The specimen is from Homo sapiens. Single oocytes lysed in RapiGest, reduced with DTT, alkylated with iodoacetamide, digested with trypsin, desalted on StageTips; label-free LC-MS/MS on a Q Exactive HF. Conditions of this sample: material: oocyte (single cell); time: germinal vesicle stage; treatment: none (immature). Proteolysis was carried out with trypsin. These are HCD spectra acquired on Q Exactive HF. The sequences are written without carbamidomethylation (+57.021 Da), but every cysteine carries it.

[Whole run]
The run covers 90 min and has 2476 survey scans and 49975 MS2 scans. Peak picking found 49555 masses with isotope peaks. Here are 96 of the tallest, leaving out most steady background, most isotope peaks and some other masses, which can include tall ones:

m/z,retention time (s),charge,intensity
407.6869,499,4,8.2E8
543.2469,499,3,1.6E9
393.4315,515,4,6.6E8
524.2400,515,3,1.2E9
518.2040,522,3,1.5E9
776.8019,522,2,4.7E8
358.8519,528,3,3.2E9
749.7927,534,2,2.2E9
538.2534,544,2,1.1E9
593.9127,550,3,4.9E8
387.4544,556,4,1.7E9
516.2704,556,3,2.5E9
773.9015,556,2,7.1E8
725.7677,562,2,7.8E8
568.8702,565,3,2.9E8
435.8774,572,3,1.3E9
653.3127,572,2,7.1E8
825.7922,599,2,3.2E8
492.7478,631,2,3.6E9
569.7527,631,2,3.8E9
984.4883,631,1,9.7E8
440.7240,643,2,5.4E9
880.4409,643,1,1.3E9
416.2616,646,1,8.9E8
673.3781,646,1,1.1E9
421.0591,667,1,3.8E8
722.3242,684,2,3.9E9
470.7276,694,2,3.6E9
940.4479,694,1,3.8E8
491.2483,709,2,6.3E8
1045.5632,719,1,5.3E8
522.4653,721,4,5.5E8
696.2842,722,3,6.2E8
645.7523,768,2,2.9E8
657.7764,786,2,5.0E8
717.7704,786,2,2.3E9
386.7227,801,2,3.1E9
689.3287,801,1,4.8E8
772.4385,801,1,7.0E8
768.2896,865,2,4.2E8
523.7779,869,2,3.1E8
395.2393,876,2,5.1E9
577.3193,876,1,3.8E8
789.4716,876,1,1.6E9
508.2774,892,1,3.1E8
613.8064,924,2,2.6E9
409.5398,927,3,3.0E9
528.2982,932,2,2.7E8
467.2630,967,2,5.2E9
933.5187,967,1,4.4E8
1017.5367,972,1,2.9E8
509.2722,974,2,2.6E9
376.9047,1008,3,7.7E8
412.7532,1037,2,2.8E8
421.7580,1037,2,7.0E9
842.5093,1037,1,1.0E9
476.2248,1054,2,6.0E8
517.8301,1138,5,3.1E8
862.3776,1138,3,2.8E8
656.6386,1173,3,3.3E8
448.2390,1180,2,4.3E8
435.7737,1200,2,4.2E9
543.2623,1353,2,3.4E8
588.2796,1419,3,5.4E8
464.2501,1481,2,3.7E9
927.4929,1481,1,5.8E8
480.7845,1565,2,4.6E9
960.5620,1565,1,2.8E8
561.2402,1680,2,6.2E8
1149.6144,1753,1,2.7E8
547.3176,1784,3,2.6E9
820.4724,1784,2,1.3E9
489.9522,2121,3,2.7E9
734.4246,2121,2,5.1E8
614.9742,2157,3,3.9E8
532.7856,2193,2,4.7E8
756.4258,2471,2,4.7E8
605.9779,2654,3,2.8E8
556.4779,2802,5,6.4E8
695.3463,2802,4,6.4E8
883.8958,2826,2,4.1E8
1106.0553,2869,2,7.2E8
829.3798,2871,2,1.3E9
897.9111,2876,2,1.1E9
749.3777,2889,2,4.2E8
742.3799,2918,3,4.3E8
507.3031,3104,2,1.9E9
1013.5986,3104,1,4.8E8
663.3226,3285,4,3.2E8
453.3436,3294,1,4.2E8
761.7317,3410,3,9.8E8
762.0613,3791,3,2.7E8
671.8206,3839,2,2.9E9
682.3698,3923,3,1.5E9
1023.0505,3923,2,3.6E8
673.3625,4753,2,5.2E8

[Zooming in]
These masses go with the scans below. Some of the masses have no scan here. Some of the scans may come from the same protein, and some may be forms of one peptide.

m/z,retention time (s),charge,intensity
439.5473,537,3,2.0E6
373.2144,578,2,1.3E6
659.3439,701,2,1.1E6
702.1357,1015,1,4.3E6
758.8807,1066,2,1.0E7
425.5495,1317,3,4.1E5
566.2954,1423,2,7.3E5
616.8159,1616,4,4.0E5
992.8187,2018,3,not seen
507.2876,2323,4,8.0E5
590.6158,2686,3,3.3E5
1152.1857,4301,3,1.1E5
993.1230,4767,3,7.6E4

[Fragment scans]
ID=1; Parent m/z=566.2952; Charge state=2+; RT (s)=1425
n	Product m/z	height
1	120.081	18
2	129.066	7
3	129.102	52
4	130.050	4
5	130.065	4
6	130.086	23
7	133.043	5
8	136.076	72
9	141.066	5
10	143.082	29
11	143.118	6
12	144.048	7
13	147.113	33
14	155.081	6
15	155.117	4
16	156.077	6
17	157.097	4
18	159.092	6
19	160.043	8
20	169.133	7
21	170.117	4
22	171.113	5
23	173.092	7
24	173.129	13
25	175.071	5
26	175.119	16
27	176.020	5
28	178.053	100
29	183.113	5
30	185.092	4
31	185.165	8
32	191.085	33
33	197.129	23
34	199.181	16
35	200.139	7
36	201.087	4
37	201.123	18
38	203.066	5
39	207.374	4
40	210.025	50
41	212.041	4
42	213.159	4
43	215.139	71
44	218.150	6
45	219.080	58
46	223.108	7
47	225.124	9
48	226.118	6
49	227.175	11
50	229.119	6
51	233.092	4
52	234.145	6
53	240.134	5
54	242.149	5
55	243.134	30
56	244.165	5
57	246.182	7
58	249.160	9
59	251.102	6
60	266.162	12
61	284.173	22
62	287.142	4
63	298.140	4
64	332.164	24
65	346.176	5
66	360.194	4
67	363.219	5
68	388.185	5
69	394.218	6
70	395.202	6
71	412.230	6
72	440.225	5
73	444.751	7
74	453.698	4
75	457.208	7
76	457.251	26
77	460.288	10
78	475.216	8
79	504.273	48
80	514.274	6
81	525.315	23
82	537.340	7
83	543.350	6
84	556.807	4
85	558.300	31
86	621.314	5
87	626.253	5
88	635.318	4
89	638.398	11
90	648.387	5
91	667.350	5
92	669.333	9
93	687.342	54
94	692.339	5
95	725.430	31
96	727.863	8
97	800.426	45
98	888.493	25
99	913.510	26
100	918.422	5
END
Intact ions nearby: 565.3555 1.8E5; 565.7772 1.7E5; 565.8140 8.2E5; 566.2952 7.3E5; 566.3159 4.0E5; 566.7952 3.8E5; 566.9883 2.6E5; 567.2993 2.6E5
Fragment ions: b2 at 219.080, y6 at 687.342, y7 at 800.426, a2 at 191.085, y5 at 558.300, y8 at 913.510, y4 at 457.251, b3 at 332.164, y1 at 175.119, y6-H2O at 669.333, y4-NH3 at 440.225
Rank 1: SMLLETPQGR
Chance of being right: 99%
Protein: ATP-dependent RNA helicase DHX58 (DHX58, Q96C10)

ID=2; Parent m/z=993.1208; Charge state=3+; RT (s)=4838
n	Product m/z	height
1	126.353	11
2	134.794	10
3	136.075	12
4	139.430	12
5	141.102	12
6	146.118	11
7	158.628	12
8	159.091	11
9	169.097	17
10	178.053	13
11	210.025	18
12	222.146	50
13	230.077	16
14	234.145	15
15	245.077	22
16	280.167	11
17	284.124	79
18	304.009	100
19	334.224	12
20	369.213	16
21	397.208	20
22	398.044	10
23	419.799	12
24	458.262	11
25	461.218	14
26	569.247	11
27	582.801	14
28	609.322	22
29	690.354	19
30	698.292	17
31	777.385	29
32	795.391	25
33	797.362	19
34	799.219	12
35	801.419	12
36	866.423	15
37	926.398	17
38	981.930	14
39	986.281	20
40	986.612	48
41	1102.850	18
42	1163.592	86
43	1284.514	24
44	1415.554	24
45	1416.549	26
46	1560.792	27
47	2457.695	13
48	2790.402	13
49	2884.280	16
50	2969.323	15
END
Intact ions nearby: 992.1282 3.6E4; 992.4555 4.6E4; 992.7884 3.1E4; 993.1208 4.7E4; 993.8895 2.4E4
Fragment ions: none
Rank 1: no peptide assigned

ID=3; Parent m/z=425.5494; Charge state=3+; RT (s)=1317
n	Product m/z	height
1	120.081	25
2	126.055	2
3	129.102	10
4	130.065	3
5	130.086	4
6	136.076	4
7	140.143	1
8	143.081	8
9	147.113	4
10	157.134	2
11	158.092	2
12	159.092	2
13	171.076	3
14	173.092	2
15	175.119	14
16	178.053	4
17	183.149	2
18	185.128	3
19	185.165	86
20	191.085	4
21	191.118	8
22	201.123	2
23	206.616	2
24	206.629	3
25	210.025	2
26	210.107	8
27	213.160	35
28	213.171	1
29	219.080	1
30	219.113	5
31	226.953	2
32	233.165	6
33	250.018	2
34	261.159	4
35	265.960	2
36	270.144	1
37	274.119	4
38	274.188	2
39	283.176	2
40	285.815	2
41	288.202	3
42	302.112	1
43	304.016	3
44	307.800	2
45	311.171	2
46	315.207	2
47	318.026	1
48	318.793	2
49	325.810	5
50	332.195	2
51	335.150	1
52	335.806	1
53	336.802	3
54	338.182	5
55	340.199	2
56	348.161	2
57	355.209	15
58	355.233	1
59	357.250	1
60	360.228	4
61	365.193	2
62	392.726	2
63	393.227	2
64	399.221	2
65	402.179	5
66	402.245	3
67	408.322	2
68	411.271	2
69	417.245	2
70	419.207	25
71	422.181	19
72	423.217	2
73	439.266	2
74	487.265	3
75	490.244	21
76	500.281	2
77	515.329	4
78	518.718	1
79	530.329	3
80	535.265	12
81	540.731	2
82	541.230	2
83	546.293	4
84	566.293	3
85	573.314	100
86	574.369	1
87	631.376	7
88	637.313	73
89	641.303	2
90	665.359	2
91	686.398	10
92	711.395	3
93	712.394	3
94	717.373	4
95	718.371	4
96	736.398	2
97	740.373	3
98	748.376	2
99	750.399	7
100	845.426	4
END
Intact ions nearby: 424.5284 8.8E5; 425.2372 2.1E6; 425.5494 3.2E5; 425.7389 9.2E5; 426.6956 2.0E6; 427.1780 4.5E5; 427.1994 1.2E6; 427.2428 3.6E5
Fragment ions: y3 at 422.181, y1 at 175.119, y4 at 535.265, y8 at 845.426, a2 at 274.119, y9++ at 487.265, b7 at 740.373, imm. W at 159.092, y1-NH3 at 158.092, b6 at 641.303, y8++ at 423.217, y7 at 748.376, y2 at 335.150, b2 at 302.112
Rank 1: DWKPGGVISCR
Chance of being right: 90%
Protein: ATP-dependent RNA helicase DHX58 (DHX58, Q96C10)
Probable co-eluting peptide: VLFAPM(+15.99)R [z=2] - b2 at 213.160, b3 at 360.228, y3 at 419.207, y4 at 490.244, y5 at 637.313, y6 at 750.399

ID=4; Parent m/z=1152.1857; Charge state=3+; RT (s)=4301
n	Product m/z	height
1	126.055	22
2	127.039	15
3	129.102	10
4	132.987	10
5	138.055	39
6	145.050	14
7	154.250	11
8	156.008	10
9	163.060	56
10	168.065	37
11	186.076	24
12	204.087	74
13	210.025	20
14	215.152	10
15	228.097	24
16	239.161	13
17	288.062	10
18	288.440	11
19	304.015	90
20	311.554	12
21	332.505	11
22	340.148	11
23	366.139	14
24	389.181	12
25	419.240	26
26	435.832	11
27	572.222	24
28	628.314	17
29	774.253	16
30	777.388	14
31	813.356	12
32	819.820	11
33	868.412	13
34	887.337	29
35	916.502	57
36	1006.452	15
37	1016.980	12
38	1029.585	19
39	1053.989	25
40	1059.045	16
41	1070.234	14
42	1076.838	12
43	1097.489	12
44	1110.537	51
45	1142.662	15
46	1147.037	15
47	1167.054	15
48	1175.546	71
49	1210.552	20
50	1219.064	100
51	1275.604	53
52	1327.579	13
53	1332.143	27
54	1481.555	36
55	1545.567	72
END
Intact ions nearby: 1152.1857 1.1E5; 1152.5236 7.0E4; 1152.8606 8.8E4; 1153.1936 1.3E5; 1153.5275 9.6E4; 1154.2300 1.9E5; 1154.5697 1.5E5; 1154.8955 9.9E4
Fragment ions: y20++ at 1219.064, y21++ at 1275.604, y22++ at 1332.143, b18++ at 1053.989, b11-H2O at 1210.552, b10-H2O at 1097.489, y1-H2O at 129.102
Rank 1: WDDSGNDIIVLAKQMCM(+15.99)IMMEMTDFTRGK via the M+2 peak
Chance of being right: 15%
Next best: WDDSGNDIIVLAKQM(+15.99)CMIMMEMTDFTRGK via the M+2 peak (prob. 10%); WDDSGNDIIVLAKQMCMIMM(+15.99)EMTDFTRGK via the M+2 peak (prob. 10%); WDDSGNDIIVLAKQMCMIM(+15.99)MEMTDFTRGK via the M+2 peak (prob. 10%)
Protein: Catenin alpha-1 (CTNNA1, P35221) (or a close relative), if the peptide is right

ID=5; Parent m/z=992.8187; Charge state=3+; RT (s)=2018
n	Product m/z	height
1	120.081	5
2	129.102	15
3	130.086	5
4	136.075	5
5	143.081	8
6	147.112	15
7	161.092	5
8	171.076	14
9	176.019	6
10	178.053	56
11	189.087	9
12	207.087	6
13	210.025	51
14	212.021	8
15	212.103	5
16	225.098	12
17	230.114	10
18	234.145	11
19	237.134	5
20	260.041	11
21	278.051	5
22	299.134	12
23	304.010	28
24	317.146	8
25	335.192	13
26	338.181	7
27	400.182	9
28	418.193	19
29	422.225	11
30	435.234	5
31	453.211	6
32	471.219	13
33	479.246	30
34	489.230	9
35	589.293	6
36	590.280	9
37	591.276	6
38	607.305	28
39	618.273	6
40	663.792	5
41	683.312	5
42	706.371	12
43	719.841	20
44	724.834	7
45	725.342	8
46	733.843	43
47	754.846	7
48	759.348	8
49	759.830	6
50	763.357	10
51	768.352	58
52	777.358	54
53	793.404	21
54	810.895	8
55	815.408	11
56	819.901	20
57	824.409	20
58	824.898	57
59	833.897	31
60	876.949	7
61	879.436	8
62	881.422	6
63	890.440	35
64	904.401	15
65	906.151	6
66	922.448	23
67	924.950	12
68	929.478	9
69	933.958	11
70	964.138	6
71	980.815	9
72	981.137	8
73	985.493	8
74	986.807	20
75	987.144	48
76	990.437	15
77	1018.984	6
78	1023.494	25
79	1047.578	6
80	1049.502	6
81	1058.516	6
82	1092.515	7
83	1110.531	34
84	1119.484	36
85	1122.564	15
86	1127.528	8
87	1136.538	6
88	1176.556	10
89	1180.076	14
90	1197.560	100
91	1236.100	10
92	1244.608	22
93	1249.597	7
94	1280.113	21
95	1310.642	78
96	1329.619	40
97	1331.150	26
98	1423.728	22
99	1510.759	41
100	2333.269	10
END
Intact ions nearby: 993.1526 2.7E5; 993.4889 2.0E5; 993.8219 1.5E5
Fragment ions: y12 at 1197.560, y13 at 1310.642, b14-H2O++ at 768.352, b15-H2O++ at 824.898, b14++ at 777.358, precursor-NH3+++ at 987.144, b13++ at 733.843, y15 at 1510.759, b12 at 1329.619, b10 at 1119.484, b16++ at 890.440, y11 at 1110.531, b15++ at 833.897, y5 at 479.246, y6 at 607.305, y10 at 1023.494, y9 at 922.448, y23++ at 1244.608, y14 at 1423.728, y8 at 793.404, y24++ at 1280.113, y16++ at 824.409, precursor-H2O+++ at 986.807, b4 at 418.193, y1-H2O at 129.102, b9 at 990.437, y21++ at 1122.564, y1 at 147.112, y22++ at 1180.076, b2-H2O at 171.076, b5-H2O at 471.219, y3 at 335.192, internal HS at 225.098, b17-H2O++ at 924.950, y7 at 706.371, b3-H2O at 299.134, b17++ at 933.958, y2 at 234.145, y16-H2O++ at 815.408, y4 at 422.225, internal TQ at 230.114, b22-H2O++ at 1176.556, y23-NH3++ at 1236.100, b5 at 489.230, y18++ at 929.478, b4-H2O at 400.182, y6-NH3 at 590.280, b2 at 189.087, b3 at 317.146, b21-NH3++ at 1127.528, y19-NH3++ at 985.493, b13-H2O++ iso1 at 725.342, b20++ at 1092.515, b13-H2O++ at 724.834, b23++ at 1249.597, internal LHS at 338.181, y20++ at 1058.516, b19-H2O++ at 1018.984, y9-NH3++ at 453.211, y6-H2O at 589.293, b6 at 618.273, internal HS-H2O at 207.087, y1-NH3 at 130.086, internal TQ-H2O at 212.103, internal PLHS at 435.234, a2 at 161.092
Rank 1: STQTAEDKEEPLHSIISSTESVQGSTSK
Chance of being right: 99%
Protein: Heat shock protein 75 kDa, mitochondrial (TRAP1, Q12931)

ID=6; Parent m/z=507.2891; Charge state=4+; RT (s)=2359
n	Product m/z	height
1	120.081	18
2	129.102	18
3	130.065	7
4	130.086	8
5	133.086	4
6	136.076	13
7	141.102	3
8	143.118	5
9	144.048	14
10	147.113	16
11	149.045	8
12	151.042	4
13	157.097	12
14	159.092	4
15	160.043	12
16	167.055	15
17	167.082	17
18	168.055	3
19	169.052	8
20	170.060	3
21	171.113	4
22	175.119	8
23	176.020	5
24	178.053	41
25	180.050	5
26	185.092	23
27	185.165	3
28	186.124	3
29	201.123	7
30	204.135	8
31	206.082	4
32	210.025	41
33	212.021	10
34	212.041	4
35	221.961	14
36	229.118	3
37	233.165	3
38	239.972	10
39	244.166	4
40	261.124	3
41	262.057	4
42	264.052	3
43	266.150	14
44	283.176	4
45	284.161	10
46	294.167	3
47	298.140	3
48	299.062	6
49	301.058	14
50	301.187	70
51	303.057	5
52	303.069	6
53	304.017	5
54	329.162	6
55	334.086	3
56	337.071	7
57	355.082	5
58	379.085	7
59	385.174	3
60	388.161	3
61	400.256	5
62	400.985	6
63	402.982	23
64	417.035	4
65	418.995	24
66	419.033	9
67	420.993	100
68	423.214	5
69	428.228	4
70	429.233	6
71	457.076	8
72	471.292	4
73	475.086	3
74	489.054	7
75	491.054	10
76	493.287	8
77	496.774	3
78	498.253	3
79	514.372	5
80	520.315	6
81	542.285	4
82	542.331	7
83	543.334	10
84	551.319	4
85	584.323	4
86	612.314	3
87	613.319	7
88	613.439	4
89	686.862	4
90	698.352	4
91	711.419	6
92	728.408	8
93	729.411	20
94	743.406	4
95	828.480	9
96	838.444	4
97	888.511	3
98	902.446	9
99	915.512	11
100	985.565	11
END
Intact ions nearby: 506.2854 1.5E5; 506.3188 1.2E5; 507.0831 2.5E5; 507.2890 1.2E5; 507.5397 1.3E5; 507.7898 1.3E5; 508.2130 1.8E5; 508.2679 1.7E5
Fragment ions: y1-H2O at 129.102, imm. F at 120.081, y1 at 147.113, imm. Y at 136.076, y8 at 985.565, y8++ at 493.287, y1-NH3 at 130.086, y10+++ at 429.233, y11++ at 686.862, b14+++ at 551.319, y12++ at 743.406, y7 at 888.511, b3-NH3 at 298.140, y2-NH3 at 261.124
Rank 1: KADLILSYHPPIFRPMK
Chance of being right: 90%
Protein: NIF3-like protein 1 (NIF3L1, Q9GZT8)

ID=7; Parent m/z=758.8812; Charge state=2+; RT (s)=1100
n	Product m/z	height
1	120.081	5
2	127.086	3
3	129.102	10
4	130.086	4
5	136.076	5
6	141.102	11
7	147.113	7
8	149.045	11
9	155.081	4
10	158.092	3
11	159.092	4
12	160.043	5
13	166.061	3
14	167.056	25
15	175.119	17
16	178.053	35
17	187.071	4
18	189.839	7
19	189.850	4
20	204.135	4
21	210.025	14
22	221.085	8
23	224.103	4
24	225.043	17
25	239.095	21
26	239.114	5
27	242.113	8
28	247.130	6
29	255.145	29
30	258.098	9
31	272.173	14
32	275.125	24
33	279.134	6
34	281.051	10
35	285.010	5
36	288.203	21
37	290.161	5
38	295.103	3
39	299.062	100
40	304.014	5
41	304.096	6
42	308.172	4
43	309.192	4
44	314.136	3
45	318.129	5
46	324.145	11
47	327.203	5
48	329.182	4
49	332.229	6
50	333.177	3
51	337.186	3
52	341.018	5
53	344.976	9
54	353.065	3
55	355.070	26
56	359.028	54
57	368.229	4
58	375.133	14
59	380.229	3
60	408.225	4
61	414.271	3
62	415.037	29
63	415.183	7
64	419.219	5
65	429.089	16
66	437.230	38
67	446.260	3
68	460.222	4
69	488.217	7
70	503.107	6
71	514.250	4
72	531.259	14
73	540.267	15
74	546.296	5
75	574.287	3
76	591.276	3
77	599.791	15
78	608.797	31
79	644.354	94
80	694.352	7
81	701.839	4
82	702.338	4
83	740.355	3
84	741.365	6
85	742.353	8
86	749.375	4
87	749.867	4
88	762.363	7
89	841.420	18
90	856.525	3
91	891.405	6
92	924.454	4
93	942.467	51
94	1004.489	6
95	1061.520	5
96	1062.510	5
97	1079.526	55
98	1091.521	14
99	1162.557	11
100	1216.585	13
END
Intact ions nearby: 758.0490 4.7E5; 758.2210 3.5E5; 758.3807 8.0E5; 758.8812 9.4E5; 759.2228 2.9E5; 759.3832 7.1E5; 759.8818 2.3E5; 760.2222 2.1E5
Fragment ions: y10 at 1091.521, y11 at 1162.557, y1-H2O at 129.102, b3 at 242.113, y7 at 762.363, y1 at 147.113, y8 at 891.405, y3 at 332.229, y9 at 1004.489, b2 at 155.081, precursor-H2O++ at 749.867, b3-H2O at 224.103, b5-H2O at 408.225, y1-NH3 at 130.086, y2 at 204.135, a2 at 127.086, b4-H2O at 337.186
Rank 1: GPSLASLEGEEDKGK
Chance of being right: 90%
Protein: A-kinase anchor protein 1, mitochondrial (AKAP1, Q92667)

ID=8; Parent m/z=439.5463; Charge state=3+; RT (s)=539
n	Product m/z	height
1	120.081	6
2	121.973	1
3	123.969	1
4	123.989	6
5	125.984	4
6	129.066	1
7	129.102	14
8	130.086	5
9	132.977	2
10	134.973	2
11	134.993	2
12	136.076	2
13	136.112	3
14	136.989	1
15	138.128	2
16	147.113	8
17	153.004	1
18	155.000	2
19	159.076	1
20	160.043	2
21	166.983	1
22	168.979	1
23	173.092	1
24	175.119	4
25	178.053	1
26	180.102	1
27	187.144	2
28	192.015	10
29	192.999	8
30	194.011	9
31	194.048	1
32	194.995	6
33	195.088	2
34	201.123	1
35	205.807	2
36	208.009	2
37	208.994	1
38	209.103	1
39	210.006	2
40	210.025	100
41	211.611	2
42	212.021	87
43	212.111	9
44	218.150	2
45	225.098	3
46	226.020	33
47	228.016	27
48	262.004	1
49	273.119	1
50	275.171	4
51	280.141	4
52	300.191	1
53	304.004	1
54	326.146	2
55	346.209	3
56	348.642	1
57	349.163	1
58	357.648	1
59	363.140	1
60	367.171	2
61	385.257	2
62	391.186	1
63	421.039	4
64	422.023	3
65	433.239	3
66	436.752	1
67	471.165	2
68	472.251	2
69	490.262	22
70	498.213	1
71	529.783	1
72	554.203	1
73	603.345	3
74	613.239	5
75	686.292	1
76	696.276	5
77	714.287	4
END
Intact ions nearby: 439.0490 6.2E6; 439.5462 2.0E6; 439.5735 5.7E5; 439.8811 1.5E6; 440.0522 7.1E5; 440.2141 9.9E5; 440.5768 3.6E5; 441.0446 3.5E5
Fragment ions: y6 at 490.262, y1-H2O at 129.102, y1 at 147.113, y1-NH3 at 130.086, b7-H2O at 696.276, b6 at 613.239, y3 at 275.171, b7 at 714.287, b3 at 280.141, y4 at 346.209, y7 at 603.345, y5 at 433.239, b4 at 367.171, y6-H2O at 472.251, y2 at 218.150, b7-H2O++ at 348.642, b7++ at 357.648, b4-H2O at 349.163, a7 at 686.292, b5 at 498.213, y2-NH3 at 201.123
Rank 1: AAHSMDTLGSAGAK
Chance of being right: 99%
Protein: Acyl-CoA dehydrogenase family member 11 (ACAD11, Q709F0)

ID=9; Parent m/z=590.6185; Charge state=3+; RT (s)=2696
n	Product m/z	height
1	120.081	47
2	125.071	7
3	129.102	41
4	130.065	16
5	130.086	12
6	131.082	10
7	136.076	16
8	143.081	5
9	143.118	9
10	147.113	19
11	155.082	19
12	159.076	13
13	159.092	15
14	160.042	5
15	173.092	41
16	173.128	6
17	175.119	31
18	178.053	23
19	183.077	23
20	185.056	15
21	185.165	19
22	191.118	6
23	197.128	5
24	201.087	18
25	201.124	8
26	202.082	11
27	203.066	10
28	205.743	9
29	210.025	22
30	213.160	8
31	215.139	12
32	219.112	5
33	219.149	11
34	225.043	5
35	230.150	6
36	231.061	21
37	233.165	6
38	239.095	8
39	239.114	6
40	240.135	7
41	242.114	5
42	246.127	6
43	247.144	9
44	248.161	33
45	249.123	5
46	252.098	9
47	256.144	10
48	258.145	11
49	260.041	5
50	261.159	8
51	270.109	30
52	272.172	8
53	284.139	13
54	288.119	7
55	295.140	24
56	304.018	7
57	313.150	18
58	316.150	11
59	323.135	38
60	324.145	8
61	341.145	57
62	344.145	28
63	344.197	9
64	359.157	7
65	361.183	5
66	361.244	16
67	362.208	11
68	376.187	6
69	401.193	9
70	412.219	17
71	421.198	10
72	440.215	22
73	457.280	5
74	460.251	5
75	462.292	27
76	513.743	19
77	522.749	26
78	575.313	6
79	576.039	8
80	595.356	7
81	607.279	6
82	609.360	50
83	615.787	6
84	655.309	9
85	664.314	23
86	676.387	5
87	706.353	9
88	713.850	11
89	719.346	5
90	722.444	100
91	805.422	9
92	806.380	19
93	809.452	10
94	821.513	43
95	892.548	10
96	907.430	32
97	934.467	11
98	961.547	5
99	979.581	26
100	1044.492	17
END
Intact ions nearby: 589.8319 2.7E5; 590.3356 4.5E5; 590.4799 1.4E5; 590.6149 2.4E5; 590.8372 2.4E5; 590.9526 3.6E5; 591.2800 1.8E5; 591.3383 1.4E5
Fragment ions: y8 at 907.430, y1 at 175.119, b3 at 344.145, y9++ at 522.749, y11++ at 664.314, b2 at 231.061, y9-H2O++ at 513.743, y7 at 806.380, y9 at 1044.492, imm. W at 159.092, a3 at 316.150, y12++ at 713.850, a2 at 203.066, y11-H2O++ at 655.309, y10-NH3++ at 607.279, y10++ at 615.787, y6 at 719.346, y3 at 361.183, y4 at 460.251
Rank 1: DDIVPWHTSMQVADR
Chance of being right: 90%
Protein: Palmitoyl-protein thioesterase ABHD10, mitochondrial (ABHD10, Q9NUJ1)
Probable co-eluting peptide: EASAVLFTITK [z=2] - y1 at 147.113, b2 at 201.087, y2 at 248.161, b3 at 288.119, b4 at 359.157, y3 at 361.244, y4 at 462.292, y5 at 609.360, y6 at 722.444, y7 at 821.513, y8 at 892.548, y9 at 979.581

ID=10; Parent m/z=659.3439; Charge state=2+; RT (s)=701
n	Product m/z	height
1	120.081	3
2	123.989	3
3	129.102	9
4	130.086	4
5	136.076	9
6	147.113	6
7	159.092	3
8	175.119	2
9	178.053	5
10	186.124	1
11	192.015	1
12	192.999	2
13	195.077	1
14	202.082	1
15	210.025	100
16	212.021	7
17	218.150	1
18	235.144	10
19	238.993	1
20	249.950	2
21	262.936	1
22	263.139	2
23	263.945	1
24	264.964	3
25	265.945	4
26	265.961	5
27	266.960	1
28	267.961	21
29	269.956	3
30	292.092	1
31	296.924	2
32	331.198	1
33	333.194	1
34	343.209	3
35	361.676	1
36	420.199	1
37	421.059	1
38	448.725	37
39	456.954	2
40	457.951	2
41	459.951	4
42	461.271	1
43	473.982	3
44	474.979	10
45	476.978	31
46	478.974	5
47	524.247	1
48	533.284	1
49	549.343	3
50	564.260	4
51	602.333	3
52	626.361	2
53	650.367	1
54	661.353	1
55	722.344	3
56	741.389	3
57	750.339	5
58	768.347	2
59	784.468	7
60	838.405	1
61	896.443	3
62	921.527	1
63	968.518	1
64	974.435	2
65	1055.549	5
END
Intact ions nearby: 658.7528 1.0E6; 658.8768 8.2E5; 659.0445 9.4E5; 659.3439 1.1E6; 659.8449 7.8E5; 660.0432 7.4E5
Fragment ions: a2 at 235.144, y1-H2O at 129.102, imm. Y at 136.076, y1 at 147.113, y10 at 1055.549, y1-NH3 at 130.086, y7 at 741.389, b2 at 263.139, y6 at 626.361, y2 at 218.150, y9 at 968.518
Rank 1: YVSNIDGTHIAK
Chance of being right: 80%
Protein: Glucose-6-phosphate isomerase (GPI, P06744), if the peptide is right

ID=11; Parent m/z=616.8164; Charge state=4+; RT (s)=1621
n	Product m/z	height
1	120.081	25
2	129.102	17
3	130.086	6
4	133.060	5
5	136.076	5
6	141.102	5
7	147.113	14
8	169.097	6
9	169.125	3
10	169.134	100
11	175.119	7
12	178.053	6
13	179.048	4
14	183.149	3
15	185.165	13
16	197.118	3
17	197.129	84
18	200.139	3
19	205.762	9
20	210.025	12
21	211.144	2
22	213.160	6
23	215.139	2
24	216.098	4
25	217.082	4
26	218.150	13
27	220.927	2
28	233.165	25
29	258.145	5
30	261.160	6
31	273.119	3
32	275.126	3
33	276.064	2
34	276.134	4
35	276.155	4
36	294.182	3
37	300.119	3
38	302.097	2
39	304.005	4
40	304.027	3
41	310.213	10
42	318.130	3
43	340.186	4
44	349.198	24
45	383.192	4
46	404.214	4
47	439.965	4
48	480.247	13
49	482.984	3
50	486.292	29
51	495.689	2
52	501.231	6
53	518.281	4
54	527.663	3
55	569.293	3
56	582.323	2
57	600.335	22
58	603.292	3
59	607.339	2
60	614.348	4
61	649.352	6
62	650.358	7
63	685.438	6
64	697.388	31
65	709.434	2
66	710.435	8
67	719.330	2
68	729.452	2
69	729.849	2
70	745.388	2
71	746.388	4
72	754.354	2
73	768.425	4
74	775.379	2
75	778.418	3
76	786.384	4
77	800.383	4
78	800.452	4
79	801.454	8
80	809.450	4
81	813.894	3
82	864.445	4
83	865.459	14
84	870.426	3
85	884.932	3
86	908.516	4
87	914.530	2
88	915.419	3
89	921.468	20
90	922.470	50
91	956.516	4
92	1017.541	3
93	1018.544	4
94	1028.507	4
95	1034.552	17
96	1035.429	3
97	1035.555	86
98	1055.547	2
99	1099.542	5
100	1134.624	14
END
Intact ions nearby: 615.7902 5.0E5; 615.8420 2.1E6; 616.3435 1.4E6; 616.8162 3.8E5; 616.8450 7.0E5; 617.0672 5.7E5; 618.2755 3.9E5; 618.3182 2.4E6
Fragment ions: y7 at 697.388, a2 at 233.165, imm. F at 120.081, y7++ at 349.198, y6 at 600.335, y1-H2O at 129.102, y1 at 147.113, y2 at 218.150, internal PPVAD at 480.247, y1-NH3 at 130.086, b2 at 261.160, b10 at 1099.542, internal PVAD at 383.192, b9 at 1028.507, b7 at 786.384, y8 at 768.425, y4 at 404.214, b15++ at 800.383, internal PPV at 294.182, y2-H2O at 200.139, b8 at 915.419, internal DDA at 302.097, y6-H2O at 582.323
Rank 1: FIESAHTELAKDDAAPAPPVADAK
Chance of being right: 99%
Protein: A-kinase anchor protein 1, mitochondrial (AKAP1, Q92667)

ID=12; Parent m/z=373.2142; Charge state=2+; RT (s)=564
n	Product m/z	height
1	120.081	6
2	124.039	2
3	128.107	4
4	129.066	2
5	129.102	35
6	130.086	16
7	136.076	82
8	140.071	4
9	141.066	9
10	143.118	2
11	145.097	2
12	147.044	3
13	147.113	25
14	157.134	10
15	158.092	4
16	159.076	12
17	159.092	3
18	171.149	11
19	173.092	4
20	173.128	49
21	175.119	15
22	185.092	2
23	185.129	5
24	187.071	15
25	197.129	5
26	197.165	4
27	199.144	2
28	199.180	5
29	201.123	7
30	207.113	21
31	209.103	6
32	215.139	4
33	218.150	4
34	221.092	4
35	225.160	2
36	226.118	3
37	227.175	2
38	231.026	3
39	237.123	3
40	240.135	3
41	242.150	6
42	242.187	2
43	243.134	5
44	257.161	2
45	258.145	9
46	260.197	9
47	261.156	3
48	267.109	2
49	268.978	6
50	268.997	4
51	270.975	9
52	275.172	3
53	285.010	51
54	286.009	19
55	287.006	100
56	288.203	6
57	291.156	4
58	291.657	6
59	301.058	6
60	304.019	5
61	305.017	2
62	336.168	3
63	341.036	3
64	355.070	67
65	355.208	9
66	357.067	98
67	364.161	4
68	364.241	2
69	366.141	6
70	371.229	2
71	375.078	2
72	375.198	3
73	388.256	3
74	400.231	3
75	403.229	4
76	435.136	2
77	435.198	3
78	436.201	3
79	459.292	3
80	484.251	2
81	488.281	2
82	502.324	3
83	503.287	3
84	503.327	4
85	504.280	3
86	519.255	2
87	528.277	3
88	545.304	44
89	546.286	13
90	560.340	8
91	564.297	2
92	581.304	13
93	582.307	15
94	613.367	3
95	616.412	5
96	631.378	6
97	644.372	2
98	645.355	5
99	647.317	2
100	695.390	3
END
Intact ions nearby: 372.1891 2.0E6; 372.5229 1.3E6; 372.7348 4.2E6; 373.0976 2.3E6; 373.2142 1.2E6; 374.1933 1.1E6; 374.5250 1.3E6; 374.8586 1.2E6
Fragment ions: a2 at 173.128, y5 at 545.304, y1 at 175.119, b3 at 258.145, b2 at 201.123, y1-NH3 at 158.092, y3 at 375.198, y5-NH3 at 528.277, b3-H2O at 240.135, y6 at 644.372, b4 at 371.229, y4 at 488.281
Rank 1: TVGLAER
Chance of being right: 90%
Protein: Acyl-CoA dehydrogenase family member 11 (ACAD11, Q709F0)

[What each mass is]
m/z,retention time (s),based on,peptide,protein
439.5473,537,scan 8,AAHSMDTLGSAGAK,ACAD11
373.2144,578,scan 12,TVGLAER,ACAD11
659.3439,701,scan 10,YVSNIDGTHIAK (uncertain),"GPI, if the peptide is right"
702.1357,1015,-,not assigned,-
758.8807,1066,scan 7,GPSLASLEGEEDKGK,AKAP1
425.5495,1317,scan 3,DWKPGGVISCR,DHX58
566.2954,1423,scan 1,SMLLETPQGR,DHX58
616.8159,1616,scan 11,FIESAHTELAKDDAAPAPPVADAK,AKAP1
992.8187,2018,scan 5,STQTAEDKEEPLHSIISSTESVQGSTSK,TRAP1
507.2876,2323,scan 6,KADLILSYHPPIFRPMK,NIF3L1
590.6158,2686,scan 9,DDIVPWHTSMQVADR,ABHD10
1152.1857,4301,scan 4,WDDSGNDIIVLAKQMCM(+15.99)IMMEMTDFTRGK via the M+2 peak (only a guess),"CTNNA1 (or a close relative), if the peptide is right"
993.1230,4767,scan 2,not assigned,-

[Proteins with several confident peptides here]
- Scans 1 and 3: 2 peptides of ATP-dependent RNA helicase DHX58 (DHX58, Q96C10). These scans cover residues 603-613 and 637-646 of its 678 residues.
- Scans 7 and 11: 2 peptides of A-kinase anchor protein 1, mitochondrial (AKAP1, Q92667). These scans cover residues 233-247 and 271-294 of its 903 residues.
- Scans 8 and 12: 2 peptides of Acyl-CoA dehydrogenase family member 11 (ACAD11, Q709F0). These scans cover residues 639-645 and 691-704 of its 780 residues.